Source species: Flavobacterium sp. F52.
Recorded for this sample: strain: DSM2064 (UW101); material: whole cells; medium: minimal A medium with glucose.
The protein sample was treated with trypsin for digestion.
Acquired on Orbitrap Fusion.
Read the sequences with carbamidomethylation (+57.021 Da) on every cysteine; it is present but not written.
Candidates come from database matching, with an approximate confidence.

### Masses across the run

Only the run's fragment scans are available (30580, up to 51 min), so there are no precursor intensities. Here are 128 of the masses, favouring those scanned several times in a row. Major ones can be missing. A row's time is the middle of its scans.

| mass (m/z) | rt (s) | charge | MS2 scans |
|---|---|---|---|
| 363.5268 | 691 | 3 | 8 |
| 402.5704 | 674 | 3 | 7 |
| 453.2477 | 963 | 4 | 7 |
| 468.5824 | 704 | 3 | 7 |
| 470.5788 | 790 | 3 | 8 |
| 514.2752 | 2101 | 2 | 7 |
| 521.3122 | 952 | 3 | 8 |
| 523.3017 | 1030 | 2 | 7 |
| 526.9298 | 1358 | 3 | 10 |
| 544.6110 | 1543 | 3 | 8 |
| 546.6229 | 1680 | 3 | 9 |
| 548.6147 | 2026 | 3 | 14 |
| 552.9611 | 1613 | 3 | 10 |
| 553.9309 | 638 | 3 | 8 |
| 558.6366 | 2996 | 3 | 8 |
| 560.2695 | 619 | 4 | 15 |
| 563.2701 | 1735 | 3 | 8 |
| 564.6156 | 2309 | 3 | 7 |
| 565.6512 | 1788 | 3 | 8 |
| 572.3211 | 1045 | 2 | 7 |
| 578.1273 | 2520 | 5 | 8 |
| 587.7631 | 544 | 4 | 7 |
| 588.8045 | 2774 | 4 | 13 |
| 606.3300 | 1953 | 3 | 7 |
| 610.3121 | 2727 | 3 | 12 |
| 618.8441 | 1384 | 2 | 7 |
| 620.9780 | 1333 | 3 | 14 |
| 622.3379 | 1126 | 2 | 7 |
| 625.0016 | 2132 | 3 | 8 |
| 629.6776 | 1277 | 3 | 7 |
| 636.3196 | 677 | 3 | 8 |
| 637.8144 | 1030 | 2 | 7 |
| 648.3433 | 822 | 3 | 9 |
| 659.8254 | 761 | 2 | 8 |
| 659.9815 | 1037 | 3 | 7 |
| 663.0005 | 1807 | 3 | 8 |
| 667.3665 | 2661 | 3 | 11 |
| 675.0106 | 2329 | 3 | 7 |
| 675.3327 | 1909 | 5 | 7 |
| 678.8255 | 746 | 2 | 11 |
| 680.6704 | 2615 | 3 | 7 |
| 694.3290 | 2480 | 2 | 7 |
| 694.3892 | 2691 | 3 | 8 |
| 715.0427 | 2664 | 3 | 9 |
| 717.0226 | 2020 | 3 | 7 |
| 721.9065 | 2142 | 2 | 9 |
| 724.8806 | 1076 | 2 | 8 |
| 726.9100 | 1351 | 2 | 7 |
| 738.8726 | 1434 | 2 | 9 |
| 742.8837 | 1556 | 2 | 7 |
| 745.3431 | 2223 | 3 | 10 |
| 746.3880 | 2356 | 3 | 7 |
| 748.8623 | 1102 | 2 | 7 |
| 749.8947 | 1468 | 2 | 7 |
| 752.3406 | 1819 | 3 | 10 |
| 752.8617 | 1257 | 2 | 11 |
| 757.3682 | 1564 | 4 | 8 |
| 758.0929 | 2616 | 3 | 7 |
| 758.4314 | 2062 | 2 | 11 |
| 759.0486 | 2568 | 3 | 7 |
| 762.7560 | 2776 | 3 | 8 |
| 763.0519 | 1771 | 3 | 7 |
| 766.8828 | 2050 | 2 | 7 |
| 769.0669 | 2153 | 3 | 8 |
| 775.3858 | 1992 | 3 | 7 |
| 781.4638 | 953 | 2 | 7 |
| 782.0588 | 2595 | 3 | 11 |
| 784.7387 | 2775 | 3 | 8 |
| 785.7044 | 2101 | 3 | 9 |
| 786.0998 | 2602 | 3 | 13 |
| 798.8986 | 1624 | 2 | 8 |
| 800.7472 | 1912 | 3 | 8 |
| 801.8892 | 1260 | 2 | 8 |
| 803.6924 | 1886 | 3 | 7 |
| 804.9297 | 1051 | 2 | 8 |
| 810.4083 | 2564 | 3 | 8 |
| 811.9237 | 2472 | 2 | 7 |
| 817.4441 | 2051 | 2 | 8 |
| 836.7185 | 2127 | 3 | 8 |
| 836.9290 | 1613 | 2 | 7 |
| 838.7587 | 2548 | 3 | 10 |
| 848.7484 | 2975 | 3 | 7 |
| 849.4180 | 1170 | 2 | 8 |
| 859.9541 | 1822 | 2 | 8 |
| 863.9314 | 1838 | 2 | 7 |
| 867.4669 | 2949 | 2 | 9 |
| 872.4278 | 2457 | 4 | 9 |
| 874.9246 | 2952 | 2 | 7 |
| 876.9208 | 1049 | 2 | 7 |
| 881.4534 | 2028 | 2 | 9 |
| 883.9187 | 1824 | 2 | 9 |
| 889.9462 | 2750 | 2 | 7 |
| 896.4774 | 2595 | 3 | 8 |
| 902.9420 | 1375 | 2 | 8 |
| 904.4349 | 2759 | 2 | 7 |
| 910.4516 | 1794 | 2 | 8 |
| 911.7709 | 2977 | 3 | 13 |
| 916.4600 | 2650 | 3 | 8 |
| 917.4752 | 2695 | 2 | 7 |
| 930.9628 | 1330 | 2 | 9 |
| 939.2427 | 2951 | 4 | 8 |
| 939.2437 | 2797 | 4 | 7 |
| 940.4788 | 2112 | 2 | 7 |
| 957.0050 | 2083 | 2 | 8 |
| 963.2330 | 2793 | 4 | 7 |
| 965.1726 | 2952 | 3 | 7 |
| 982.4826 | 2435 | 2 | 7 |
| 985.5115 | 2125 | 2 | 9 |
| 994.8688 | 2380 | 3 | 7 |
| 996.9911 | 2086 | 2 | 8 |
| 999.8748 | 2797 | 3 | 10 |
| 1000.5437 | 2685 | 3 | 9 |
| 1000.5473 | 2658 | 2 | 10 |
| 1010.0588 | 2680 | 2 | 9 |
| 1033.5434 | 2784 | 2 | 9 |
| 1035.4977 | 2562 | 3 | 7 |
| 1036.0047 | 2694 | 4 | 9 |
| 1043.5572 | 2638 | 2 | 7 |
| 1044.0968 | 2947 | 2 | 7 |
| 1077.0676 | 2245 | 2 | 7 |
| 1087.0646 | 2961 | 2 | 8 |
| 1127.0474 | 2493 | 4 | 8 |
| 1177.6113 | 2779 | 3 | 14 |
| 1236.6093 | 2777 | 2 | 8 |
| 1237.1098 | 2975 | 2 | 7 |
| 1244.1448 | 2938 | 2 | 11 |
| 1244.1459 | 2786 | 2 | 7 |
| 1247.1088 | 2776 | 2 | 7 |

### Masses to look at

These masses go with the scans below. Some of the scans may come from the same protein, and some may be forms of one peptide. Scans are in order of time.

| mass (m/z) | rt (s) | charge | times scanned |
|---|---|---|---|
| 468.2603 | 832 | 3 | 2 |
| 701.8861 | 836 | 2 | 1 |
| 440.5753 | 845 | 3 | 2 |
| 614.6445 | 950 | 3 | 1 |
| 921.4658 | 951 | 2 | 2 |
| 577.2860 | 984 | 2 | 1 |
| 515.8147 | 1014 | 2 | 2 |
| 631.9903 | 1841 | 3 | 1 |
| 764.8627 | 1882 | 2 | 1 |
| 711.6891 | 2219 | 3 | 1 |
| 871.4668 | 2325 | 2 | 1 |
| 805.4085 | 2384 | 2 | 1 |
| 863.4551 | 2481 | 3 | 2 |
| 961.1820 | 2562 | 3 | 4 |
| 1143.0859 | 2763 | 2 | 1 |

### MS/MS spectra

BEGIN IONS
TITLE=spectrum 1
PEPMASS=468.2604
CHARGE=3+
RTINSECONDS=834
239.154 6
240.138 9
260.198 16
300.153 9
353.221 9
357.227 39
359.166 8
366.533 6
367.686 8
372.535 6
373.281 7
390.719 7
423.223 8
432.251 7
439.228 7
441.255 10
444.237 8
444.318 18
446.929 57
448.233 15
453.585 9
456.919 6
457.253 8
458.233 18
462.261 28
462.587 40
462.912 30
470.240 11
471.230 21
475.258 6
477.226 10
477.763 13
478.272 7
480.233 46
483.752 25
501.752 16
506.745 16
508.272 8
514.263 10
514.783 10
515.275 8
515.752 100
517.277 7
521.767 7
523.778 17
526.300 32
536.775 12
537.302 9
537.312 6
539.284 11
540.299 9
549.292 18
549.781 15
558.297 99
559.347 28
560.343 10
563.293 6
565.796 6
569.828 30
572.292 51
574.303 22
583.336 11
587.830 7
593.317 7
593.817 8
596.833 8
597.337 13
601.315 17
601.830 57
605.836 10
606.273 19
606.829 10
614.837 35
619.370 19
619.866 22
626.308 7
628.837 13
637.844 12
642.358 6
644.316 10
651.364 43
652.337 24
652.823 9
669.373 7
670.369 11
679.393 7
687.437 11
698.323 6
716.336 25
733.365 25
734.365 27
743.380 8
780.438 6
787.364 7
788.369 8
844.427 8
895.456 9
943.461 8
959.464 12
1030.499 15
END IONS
Assigned peaks: y2 260.198, y3 373.281, y4 444.318, y5 559.347, y6 687.437, y8^2 475.258, y9^2 523.778, y10^2 601.830, y11^2 651.364, b3 357.227, b5 601.315, b6 716.336, b7 844.427, b8 959.464, b8^2 480.233, b9 1030.499, b9^2 515.752, b10^2 572.292, b11^2 628.837, y9-H2O^2 514.783, y9-NH3^2 515.275, y10-CH4SO^2 569.828, y10-NH3^2 593.317, y11-CH4SO^2 619.370, y11-H2O^2 642.358, b5-CH4SO 537.312, b6-CH4SO 652.337, b6-H2O 698.323, b7-CH4SO 780.438, b8-H2O^2 471.230, b9-H2O^2 506.745, b10-H2O^2 563.293, prec-CH4SO^3 446.929, prec-H2O^3 462.261, prec-NH3^3 462.587, int(DAI) 300.153, y10-NH3^2 isotope 593.817, y11-CH4SO^2 isotope 619.866
Peptide candidates:
1. TVRPM[Oxidation]DKDAILK (99%)
Protein: Pyruvate dehydrogenase E1 component beta subunit (pdhB, A0A1G5AXS6, Flavobacterium anhuiense)

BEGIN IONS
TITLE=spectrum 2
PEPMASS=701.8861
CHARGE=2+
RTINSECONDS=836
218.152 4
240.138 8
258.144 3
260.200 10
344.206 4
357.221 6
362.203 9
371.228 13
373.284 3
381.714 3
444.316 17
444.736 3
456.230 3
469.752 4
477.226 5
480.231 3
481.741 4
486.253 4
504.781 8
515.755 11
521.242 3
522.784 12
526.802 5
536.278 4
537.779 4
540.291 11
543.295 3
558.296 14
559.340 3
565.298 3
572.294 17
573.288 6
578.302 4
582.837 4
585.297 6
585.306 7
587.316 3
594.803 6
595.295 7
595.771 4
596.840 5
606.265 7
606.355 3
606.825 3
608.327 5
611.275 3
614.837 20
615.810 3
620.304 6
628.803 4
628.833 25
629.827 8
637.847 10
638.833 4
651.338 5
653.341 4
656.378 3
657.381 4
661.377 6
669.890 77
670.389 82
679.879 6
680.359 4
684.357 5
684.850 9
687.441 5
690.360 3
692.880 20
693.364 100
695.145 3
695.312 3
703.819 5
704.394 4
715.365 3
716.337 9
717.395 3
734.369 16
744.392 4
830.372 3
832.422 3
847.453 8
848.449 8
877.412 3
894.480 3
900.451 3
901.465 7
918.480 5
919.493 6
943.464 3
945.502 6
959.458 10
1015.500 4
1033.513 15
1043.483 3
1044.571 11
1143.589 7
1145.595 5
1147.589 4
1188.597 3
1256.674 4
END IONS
Same neutral mass as scan 1, at another charge and at about the same time. Shared peaks include that scan's b9^2, b10^2, b11^2, y2, y3, y4, y5 and y6.
Assigned peaks: y2 260.200, y3 373.284, y4 444.316, y5 559.340, y6 687.441, b3 357.221, b6 716.337, b8 959.458, b8^2 480.231, b9^2 515.755, b10 1143.589, b10^2 572.294, b11 1256.674, b11^2 628.833, prec-CH4SO^2 669.890, prec-H2O^2 692.880, prec-NH3^2 693.364, prec-CH4SO^2 isotope 670.389
Peptide candidates:
1. TVRPM[Oxidation]DKDAILK (99%)
Protein: Pyruvate dehydrogenase E1 component beta subunit (pdhB, A0A1G5AXS6, Flavobacterium anhuiense)

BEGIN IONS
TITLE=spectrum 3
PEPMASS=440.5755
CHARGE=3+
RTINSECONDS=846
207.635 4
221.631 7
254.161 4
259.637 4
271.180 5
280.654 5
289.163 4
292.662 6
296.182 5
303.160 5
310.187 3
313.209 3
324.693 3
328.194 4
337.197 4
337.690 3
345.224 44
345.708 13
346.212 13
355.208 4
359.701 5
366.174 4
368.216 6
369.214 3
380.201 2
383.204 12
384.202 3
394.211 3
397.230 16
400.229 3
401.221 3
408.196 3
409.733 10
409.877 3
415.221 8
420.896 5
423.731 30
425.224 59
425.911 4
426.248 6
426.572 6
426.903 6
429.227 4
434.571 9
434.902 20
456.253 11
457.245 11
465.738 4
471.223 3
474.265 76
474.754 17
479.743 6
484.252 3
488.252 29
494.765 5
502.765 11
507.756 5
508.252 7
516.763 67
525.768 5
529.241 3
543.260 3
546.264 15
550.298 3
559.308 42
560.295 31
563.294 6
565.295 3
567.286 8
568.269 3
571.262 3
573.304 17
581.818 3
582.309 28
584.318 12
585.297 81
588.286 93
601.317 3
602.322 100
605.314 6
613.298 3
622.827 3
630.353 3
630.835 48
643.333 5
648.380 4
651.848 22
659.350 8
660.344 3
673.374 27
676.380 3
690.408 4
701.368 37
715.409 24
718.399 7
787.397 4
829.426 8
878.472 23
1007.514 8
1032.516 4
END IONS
Assigned peaks: y3 345.224, y4 474.265, y5 602.322, y6 715.409, y7 878.472, y8 1007.514, y9^2 582.309, b2 313.209, b3^2 221.631, b4 605.314, b4^2 303.160, b5 718.399, b5^2 359.701, b6^2 423.731, b7^2 488.252, b8 1032.516, b8^2 516.763, b9^2 573.304, y2-NH3 271.180, y3-NH3 328.194, y4-H2O 456.253, y4-NH3 457.245, y5-H2O 584.318, y5-NH3 585.297, y5-H2O^2 292.662, b2-NH3 296.182, b3-NH3 425.224, b4-NH3 588.286, b5-NH3 701.368, b6-NH3 829.426, b6-NH3^2 415.221, b7-NH3^2 479.743, b8-H2O^2 507.756, b8-NH3^2 508.252, prec-H2O^3 434.571, prec-NH3^3 434.902
Peptide candidates:
1. RREYIQEGLR (99%)

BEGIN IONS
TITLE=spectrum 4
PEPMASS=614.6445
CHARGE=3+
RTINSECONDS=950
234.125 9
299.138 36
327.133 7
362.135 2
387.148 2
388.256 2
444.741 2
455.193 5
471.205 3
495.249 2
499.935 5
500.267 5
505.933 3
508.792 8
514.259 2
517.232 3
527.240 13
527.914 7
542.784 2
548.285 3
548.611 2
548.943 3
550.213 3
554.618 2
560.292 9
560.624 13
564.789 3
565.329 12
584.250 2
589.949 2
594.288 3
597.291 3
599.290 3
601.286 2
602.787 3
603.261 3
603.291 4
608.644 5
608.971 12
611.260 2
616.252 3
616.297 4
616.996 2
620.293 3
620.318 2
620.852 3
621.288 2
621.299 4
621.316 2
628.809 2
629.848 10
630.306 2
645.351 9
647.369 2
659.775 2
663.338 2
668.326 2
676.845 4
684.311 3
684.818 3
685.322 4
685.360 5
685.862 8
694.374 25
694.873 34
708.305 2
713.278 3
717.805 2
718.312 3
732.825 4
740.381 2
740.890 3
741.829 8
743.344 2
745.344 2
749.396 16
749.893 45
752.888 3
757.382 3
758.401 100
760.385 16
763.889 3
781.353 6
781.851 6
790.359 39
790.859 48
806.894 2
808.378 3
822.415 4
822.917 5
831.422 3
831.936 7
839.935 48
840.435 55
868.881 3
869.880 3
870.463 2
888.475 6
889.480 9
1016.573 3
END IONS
Assigned peaks: y3 388.256, y5 645.351, y6 760.385, y7 888.475, y7^2 444.741, y8 1016.573, y8^2 508.792, y9^2 565.329, y10^2 629.848, y11^2 694.374, y12^2 758.401, y13^2 839.935, y13^3 560.292, b2 327.133, b3 455.193, b5 713.278, b9^2 599.290, y4-NH3 500.267, y6-NH3 743.344, y7-H2O 870.463, y10-H2O^2 620.852, y11-H2O^2 685.360, y11-NH3^2 685.862, y12-H2O^2 749.396, y12-NH3^2 749.893, y13-NH3^2 831.422, a2 299.138, prec-H2O^3 608.644, prec-NH3^3 608.971, int(QEE) 387.148, int(YQEE) 550.213, y13^3 isotope 560.624, y11^2 isotope 694.873, y13^2 isotope 840.435
Peptide candidates:
1. YYQEEIKKDQEQIK (99%)
Protein: Septum formation initiator (NU08_0013, A0A444W4F0, Flavobacterium anhuiense)

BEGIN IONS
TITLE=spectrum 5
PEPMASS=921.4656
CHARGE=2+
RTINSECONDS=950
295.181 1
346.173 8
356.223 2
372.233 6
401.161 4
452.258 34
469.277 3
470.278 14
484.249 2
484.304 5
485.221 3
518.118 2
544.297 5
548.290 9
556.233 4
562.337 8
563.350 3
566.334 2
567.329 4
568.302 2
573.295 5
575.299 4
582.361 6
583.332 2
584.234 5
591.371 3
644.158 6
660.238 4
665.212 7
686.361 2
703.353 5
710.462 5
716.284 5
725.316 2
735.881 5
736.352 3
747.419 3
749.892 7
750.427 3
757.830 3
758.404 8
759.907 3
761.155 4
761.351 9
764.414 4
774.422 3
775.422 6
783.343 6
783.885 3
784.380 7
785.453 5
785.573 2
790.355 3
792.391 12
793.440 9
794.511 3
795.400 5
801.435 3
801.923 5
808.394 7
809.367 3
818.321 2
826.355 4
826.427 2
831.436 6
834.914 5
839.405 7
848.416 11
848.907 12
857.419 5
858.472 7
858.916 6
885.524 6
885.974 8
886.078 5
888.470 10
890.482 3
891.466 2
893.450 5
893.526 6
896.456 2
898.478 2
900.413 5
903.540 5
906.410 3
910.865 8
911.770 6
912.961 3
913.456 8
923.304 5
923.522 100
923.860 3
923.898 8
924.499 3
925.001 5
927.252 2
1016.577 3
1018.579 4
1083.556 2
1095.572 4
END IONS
Same neutral mass as scan 4, at another charge and at about the same time. Shared peaks include that scan's y7, y8 and y12^2.
Assigned peaks: y7 888.470, y8 1016.577, y12^2 758.404, b4 584.234, b6 826.355, b13^2 848.416, y12-NH3^2 749.892, y13-NH3^2 831.436, b13-H2O^2 839.405, prec-NH3^2 912.961
Peptide candidates:
1. YYQEEIKKDQEQIK (90%)
Protein: Septum formation initiator (NU08_0013, A0A444W4F0, Flavobacterium anhuiense)

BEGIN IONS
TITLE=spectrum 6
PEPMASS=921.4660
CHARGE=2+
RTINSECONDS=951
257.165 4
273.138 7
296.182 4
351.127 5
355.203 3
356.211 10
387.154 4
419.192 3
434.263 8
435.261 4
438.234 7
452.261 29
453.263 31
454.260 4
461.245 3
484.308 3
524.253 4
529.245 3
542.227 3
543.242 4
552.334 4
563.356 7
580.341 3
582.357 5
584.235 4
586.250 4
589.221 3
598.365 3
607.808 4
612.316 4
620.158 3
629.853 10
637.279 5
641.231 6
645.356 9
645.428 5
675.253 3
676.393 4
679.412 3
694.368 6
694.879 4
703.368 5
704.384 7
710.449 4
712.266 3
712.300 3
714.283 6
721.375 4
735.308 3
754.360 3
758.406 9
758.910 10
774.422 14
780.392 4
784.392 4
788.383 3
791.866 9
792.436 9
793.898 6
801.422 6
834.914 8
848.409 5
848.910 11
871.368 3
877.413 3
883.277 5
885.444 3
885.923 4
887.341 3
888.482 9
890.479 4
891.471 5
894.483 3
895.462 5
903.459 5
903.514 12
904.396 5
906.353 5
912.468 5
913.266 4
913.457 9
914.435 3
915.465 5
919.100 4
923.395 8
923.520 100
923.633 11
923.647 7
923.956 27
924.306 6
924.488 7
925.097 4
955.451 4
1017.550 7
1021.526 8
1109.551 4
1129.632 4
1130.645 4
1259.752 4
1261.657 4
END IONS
The same precursor as scan 5 and at about the same time. Recurring here: scan 5's b4, b13^2, y7 and y12^2.
Assigned peaks: y5 645.356, y7 888.482, y10^2 629.853, y11^2 694.368, y12^2 758.406, b4 584.235, b12^2 791.866, b13^2 848.409, prec-H2O^2 912.468, y12^2 isotope 758.910
Peptide candidates:
1. YYQEEIKKDQEQIK (90%)
Protein: Septum formation initiator (NU08_0013, A0A444W4F0, Flavobacterium anhuiense)

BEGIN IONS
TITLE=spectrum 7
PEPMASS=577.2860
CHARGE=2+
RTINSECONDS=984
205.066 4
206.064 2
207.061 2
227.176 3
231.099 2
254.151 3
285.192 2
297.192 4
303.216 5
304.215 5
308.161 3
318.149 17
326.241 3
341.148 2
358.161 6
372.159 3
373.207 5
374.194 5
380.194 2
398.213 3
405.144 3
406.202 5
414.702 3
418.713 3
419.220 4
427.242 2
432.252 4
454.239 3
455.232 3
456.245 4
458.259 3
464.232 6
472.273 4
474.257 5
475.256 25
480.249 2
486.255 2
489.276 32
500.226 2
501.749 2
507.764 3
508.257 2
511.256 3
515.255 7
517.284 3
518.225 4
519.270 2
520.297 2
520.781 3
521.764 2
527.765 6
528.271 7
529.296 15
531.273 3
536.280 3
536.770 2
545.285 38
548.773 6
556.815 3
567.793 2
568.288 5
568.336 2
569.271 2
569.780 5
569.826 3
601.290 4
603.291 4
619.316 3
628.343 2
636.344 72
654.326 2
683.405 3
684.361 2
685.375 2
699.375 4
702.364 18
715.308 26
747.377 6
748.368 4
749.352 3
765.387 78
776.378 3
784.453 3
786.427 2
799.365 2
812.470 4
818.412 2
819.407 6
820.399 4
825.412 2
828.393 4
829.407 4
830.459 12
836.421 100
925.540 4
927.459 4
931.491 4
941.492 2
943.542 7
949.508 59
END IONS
Assigned peaks: y2 303.216, y3 432.252, y4 489.276, y5 636.344, y6 765.387, y7 836.421, y7^2 418.713, y8 949.508, y8^2 475.256, y9^2 548.773, b2 205.066, b3 318.149, b5 518.225, y5-NH3 619.316, y6-H2O 747.377, y6-NH3 748.368, y6-H2O^2 374.194, y7-H2O 818.412, y8-H2O 931.491, b3-CH4SO 254.151, prec-CH4SO^2 545.285
Peptide candidates:
1. GM[Oxidation]LAEFGEKR (99%)
Protein: Pyruvate dehydrogenase E1 component beta subunit (pdhB, A0A1G5AXS6, Flavobacterium anhuiense)

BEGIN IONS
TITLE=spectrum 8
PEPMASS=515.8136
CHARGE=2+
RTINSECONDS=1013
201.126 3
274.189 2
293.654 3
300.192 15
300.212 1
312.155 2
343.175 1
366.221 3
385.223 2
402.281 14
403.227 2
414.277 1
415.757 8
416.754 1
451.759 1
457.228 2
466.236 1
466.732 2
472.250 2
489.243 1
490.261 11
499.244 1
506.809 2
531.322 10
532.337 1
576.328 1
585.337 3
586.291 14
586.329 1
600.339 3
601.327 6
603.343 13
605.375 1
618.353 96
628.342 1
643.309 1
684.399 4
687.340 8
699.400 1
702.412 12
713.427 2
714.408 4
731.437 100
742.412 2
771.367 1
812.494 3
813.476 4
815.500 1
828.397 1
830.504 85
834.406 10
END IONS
Assigned peaks: y3 402.281, y4 531.322, y5 618.353, y6 731.437, y6^2 366.221, y7 830.504, y7^2 415.757, b3 300.192, y5-H2O 600.339, y5-NH3 601.327, y6-H2O 713.427, y6-NH3 714.408, y7-H2O 812.494, y7-NH3 813.476, prec-H2O^2 506.809, int(SEVR) 472.250
Peptide candidates:
1. SIVISEVRK (99%)
Protein: Small ribosomal subunit protein uS17 (rpsQ, A0A1G5J755, Flavobacterium anhuiense)

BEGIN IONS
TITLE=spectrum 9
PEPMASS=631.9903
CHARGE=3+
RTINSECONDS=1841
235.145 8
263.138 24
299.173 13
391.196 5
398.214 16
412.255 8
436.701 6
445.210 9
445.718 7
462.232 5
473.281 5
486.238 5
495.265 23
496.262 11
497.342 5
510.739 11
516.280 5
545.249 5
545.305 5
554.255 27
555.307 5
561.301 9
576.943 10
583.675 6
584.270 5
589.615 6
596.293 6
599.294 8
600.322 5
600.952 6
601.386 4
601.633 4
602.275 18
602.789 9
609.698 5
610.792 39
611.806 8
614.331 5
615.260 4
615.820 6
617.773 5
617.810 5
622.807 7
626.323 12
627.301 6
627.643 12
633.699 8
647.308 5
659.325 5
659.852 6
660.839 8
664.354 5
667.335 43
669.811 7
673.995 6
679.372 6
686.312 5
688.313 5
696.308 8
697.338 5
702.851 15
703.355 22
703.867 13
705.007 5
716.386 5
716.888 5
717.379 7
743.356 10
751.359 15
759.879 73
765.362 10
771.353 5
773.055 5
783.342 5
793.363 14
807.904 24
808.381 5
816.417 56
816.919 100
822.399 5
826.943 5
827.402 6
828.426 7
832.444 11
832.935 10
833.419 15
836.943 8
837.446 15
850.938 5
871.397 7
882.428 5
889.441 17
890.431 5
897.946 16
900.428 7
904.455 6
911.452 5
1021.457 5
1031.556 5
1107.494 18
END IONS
Assigned peaks: y3 398.214, y4 495.265, y7^2 445.210, y8^2 510.739, y9 1107.494, y9^2 554.255, y10^2 610.792, y11^2 667.335, y12^2 702.851, y13^2 759.879, y14^2 816.417, y15^2 897.946, b2 263.138, b5 561.301, y6-H2O 743.356, y7-NH3^2 436.701, y9-H2O^2 545.249, y10-NH3^2 602.275, y13-NH3^2 751.359, y14-NH3^2 807.904, a2 235.145, prec-NH3^3 626.323, int(INA) 299.173, int(YIN) 391.196, int(INAL) 412.255, int(YINA) 462.232, y12^2 isotope 703.355, y14^2 isotope 816.919
Peptide candidates:
1. VYINALLSMQEHPHNK (95%)
Protein: Uncharacterized protein (NU08_3351, A0A444VV97, Flavobacterium anhuiense)

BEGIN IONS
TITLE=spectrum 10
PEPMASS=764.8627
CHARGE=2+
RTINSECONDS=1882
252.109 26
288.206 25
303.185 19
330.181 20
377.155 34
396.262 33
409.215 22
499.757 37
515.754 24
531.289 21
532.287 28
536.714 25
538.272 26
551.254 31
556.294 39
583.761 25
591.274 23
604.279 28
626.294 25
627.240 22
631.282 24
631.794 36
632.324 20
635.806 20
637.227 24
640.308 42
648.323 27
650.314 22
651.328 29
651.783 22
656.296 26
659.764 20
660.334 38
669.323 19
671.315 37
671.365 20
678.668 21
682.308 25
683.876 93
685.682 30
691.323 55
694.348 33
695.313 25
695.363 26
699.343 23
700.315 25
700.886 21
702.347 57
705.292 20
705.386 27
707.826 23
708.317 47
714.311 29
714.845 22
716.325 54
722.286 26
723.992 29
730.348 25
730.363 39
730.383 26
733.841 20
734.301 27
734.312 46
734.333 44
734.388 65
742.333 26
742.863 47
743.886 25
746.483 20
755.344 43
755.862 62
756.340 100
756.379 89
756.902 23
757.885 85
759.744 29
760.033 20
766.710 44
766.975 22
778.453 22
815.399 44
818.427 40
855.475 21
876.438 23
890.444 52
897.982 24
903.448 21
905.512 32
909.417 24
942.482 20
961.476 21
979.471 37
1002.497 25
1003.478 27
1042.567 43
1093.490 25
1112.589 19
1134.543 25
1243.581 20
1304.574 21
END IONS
Assigned peaks: y6 815.399, y8 1093.490, b2 252.109, b5 551.254, b6 714.311, prec-NH3^2 756.340
Peptide candidates:
1. HNLADYYSNLYR (90%)

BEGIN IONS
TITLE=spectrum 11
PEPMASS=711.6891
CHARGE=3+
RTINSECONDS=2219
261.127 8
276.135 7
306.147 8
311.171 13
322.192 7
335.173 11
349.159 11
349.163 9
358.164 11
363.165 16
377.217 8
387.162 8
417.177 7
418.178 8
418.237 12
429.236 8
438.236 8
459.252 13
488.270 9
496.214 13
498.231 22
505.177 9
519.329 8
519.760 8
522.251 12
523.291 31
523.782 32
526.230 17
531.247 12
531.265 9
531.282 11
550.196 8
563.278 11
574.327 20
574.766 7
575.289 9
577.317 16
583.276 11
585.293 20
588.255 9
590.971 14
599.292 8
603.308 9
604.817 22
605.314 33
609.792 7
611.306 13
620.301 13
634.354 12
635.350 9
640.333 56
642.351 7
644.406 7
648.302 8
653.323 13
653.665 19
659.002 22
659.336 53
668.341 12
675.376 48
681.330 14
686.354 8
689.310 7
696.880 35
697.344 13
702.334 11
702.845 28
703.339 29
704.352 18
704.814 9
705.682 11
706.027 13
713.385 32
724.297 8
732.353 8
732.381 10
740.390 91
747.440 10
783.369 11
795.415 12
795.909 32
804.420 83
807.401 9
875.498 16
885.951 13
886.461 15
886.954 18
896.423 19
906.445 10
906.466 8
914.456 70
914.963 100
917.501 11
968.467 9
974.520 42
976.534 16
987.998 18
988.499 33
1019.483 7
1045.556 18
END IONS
Assigned peaks: y3 418.237, y5 574.327, y6 675.376, y7 804.420, y8 917.501, y8^2 459.252, y9 974.520, y10 1045.556, y10^2 523.291, y11^2 604.817, y12^2 640.333, y13^2 696.880, y14^2 740.390, y16^2 885.951, y17^2 914.456, y18^2 987.998, y18^3 659.002, b3 306.147, b4 363.165, b5 526.230, y15-H2O^2 795.415, y15-NH3^2 795.909, b7-NH3 724.297, a4 335.173, a5 498.231, prec-H2O^3 705.682, prec-NH3^3 706.027, int(AFG) 276.135, int(FGYQ) 496.214, y11^2 isotope 605.314, y17^2 isotope 914.963, y18^2 isotope 988.499
Peptide candidates:
1. SAFGYQSLAYAGLETGVKDR (99%)

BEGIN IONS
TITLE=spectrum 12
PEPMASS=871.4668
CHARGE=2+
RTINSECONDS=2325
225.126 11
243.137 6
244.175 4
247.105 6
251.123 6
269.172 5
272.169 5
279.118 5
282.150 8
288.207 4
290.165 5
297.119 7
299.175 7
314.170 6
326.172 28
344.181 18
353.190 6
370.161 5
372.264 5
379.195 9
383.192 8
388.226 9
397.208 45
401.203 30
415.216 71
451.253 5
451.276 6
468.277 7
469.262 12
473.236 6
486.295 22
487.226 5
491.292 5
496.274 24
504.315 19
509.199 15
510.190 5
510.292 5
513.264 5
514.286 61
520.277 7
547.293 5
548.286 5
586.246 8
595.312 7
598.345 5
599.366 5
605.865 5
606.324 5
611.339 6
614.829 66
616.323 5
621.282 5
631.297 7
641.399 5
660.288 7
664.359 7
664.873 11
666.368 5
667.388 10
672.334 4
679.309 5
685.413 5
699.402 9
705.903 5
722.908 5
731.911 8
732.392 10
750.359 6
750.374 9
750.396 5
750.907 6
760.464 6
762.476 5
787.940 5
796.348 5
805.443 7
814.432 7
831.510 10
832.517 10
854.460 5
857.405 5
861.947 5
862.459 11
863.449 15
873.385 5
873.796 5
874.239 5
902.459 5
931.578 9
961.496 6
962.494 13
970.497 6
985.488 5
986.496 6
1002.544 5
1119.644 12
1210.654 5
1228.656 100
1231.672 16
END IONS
Assigned peaks: y3 372.264, y5 598.345, y6 699.402, y7 814.432, y8 961.496, y11 1228.656, y11^2 614.829, y12^2 664.359, y14^2 750.396, b2 243.137, b3 344.181, b4 415.216, b5 514.286, b6 611.339, y11-H2O 1210.654, y11-NH3^2 606.324, b2-H2O 225.126, b3-H2O 326.172, b4-H2O 397.208, b5-H2O 496.274, a5 486.295, prec-H2O^2 862.459
Peptide candidates:
1. ELTAVPGIFDTPEKPK (99%)

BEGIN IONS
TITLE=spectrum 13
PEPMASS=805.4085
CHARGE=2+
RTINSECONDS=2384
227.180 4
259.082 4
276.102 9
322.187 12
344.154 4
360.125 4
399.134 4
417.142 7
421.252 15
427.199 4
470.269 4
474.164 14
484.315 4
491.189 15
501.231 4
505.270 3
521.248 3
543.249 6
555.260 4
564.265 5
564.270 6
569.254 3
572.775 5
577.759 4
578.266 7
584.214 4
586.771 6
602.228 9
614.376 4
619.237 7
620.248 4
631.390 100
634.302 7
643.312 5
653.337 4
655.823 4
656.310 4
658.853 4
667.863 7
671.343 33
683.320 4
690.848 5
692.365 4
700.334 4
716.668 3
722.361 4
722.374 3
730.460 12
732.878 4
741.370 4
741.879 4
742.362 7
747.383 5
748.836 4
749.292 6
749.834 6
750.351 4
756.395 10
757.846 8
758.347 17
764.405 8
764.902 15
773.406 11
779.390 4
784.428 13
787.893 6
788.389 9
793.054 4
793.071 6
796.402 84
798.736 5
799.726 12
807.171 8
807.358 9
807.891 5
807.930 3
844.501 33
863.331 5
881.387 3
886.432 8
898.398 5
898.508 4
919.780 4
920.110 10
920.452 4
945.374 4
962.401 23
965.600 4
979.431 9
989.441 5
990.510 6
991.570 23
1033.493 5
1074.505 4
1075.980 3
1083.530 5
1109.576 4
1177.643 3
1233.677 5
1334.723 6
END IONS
Assigned peaks: y2 322.187, y3 421.252, y5 631.390, y6 730.460, y7 844.501, y8 991.570, y11 1233.677, y12 1334.723, y12^2 667.863, y13^2 741.370, b2 276.102, b5 491.189, b9 979.431, y5-NH3 614.376, y12-H2O^2 658.853, y13-NH3^2 732.878, b3-NH3 360.125, b4-NH3 417.142, b5-NH3 474.164, b6-NH3 602.228, b7-NH3 749.292, b8-NH3 863.331, b9-NH3 962.401, prec-CH4SO^2 773.406, prec-H2O^2 796.402, int(TGGQ) 344.154
Peptide candidates:
1. QM[Oxidation]TGGQFNVPIVFR (99%)
Protein: Pyruvate dehydrogenase E1 component beta subunit (pdhB, A0A1G5AXS6, Flavobacterium anhuiense)

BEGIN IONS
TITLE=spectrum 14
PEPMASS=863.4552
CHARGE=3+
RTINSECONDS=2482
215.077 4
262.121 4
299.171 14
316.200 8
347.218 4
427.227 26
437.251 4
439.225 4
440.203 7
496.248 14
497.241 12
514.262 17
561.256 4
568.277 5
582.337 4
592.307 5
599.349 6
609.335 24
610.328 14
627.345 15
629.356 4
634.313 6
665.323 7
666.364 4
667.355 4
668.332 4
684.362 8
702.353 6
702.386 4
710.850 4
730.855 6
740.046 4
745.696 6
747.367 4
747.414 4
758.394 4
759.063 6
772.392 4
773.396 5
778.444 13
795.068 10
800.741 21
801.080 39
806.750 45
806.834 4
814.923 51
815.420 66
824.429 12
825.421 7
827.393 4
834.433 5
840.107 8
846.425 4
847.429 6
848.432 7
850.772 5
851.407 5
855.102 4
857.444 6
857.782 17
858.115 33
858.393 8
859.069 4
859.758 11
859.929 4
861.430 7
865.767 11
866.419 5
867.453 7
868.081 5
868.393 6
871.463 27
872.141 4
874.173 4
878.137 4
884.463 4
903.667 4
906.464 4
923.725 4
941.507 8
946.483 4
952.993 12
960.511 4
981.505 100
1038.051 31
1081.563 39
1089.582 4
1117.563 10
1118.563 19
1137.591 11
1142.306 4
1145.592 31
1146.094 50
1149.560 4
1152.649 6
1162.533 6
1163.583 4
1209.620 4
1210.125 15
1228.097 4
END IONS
Assigned peaks: y3 437.251, y6 778.444, y7 941.507, y13^2 814.923, y14^2 871.463, y15^2 952.993, y16^2 981.505, y17^2 1038.051, y18^2 1081.563, y19^2 1145.592, y20^2 1209.620, y20^3 806.750, b3 299.171, b4 427.227, b5 514.262, b6 627.345, b7 684.362, b8 847.429, b9 960.511, b15^2 824.429, b5-H2O 496.248, b6-H2O 609.335, b7-H2O 666.364, b13-NH3^2 710.850, b15-H2O^2 815.420, b20-NH3^2 1149.560, a6 599.349, prec-H2O^3 857.444, prec-NH3^3 857.782, prec-NH3^3 isotope 858.115, y19^2 isotope 1146.094
Peptide candidates:
1. AVQQSIGYLPEHNPLYLDLYVR (99%)

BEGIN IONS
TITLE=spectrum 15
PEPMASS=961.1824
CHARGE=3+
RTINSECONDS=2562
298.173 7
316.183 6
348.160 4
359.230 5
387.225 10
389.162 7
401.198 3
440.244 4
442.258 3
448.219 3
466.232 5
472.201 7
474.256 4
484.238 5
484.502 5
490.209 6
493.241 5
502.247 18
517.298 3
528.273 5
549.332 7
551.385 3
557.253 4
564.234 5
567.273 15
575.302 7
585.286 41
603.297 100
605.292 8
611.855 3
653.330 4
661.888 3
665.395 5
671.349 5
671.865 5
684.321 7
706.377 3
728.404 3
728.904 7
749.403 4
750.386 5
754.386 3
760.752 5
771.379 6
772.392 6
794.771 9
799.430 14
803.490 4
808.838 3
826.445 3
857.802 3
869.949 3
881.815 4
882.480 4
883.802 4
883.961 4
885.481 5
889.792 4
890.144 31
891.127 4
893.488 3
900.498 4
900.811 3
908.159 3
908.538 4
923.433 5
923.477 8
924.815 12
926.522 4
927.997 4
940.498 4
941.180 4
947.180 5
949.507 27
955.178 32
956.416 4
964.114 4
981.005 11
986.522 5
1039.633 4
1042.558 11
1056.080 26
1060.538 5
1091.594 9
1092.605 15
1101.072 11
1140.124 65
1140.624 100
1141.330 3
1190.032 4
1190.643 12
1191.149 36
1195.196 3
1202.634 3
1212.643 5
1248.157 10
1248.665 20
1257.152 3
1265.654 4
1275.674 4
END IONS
Assigned peaks: y5 517.298, y8 799.430, y12^2 671.349, y19^2 1056.080, y20^2 1091.594, y21^2 1140.124, y22^2 1190.643, y23^2 1248.157, b3 316.183, b4 387.225, b5 502.247, b6 603.297, b8 771.379, y4-H2O 442.258, b3-H2O 298.173, b5-H2O 484.238, b6-H2O 585.286, b16-NH3^2 826.445, b17-NH3^2 883.961, b23-H2O^2 1202.634, a4 359.230, a5 474.256, a6 575.302, prec-H2O^3 955.178, int(TTAD) 389.162, int(PVLLK) 551.385, y21^2 isotope 1140.624, y23^2 isotope 1248.665
Peptide candidates:
1. ITTADTPAPYSPVLLKDWLPNAGDVVK (90%)
Protein: Pyruvate dehydrogenase E1 component beta subunit (pdhB, A0A1G5AXS6, Flavobacterium anhuiense)

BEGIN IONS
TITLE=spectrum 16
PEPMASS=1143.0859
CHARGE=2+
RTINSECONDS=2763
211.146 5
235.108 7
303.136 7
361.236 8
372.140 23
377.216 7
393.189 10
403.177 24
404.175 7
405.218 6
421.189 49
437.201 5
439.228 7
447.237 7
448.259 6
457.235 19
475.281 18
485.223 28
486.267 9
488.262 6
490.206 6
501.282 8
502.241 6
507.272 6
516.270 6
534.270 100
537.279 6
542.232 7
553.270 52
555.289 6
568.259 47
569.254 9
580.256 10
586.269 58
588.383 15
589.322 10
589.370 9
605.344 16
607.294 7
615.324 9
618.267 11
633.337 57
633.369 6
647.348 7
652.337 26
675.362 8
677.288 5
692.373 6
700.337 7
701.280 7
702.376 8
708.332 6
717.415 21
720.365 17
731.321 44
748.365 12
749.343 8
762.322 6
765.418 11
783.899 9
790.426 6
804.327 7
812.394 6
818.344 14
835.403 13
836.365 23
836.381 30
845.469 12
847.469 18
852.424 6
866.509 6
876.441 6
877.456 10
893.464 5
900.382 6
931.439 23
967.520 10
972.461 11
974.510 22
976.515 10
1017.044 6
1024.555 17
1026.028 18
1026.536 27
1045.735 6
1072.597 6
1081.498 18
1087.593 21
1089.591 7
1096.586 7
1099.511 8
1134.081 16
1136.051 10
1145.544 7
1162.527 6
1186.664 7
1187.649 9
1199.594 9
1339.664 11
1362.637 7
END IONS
Assigned peaks: y5 475.281, y6 588.383, y7 717.415, y8 845.469, y9 974.510, y10 1087.593, y11 1186.664, y16^2 876.441, y18^2 1026.028, b2 235.108, b3 421.189, b4 534.270, b5 633.337, b6 720.365, b7 835.403, b9 1099.511, y18-H2O^2 1017.044, b3-H2O 403.177, b4-H2O 516.270, b5-H2O 615.324, b9-H2O 1081.498, a3 393.189, a5 605.344, a6 692.373, prec-H2O^2 1134.081, int(SWIV) 486.267, y18^2 isotope 1026.536
Peptide candidates:
1. FSWIVSDYTVLEQELGGITK (99%)

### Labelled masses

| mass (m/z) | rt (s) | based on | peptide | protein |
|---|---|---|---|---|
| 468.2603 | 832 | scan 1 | TVRPM[Oxidation]DKDAILK | pdhB |
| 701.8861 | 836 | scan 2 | TVRPM[Oxidation]DKDAILK | pdhB |
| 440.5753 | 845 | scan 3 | RREYIQEGLR | - |
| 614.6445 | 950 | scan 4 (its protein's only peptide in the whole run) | YYQEEIKKDQEQIK | Septum formation initiator (A0A444W4F0) (rests on one peptide) |
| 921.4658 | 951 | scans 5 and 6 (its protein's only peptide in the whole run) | YYQEEIKKDQEQIK | Septum formation initiator (A0A444W4F0) (rests on one peptide) |
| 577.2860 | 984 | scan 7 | GM[Oxidation]LAEFGEKR | pdhB |
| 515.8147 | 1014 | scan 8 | SIVISEVRK | rpsQ |
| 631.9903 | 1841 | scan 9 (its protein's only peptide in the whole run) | VYINALLSMQEHPHNK | Uncharacterized protein (A0A444VV97) (rests on one peptide) |
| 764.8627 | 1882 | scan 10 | HNLADYYSNLYR | - |
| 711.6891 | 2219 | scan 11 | SAFGYQSLAYAGLETGVKDR | - |
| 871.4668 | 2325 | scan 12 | ELTAVPGIFDTPEKPK | - |
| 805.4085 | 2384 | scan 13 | QM[Oxidation]TGGQFNVPIVFR | pdhB |
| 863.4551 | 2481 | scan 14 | AVQQSIGYLPEHNPLYLDLYVR | - |
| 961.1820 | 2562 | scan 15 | ITTADTPAPYSPVLLKDWLPNAGDVVK | pdhB |
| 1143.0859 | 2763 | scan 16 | FSWIVSDYTVLEQELGGITK | - |

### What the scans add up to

- Scans 1, 2, 7, 13 and 15: 4 peptides of Pyruvate dehydrogenase E1 component beta subunit (pdhB, A0A1G5AXS6, Flavobacterium anhuiense). These scans cover residues 43-52, 103-116, 237-248 and 291-317 of its 325 residues.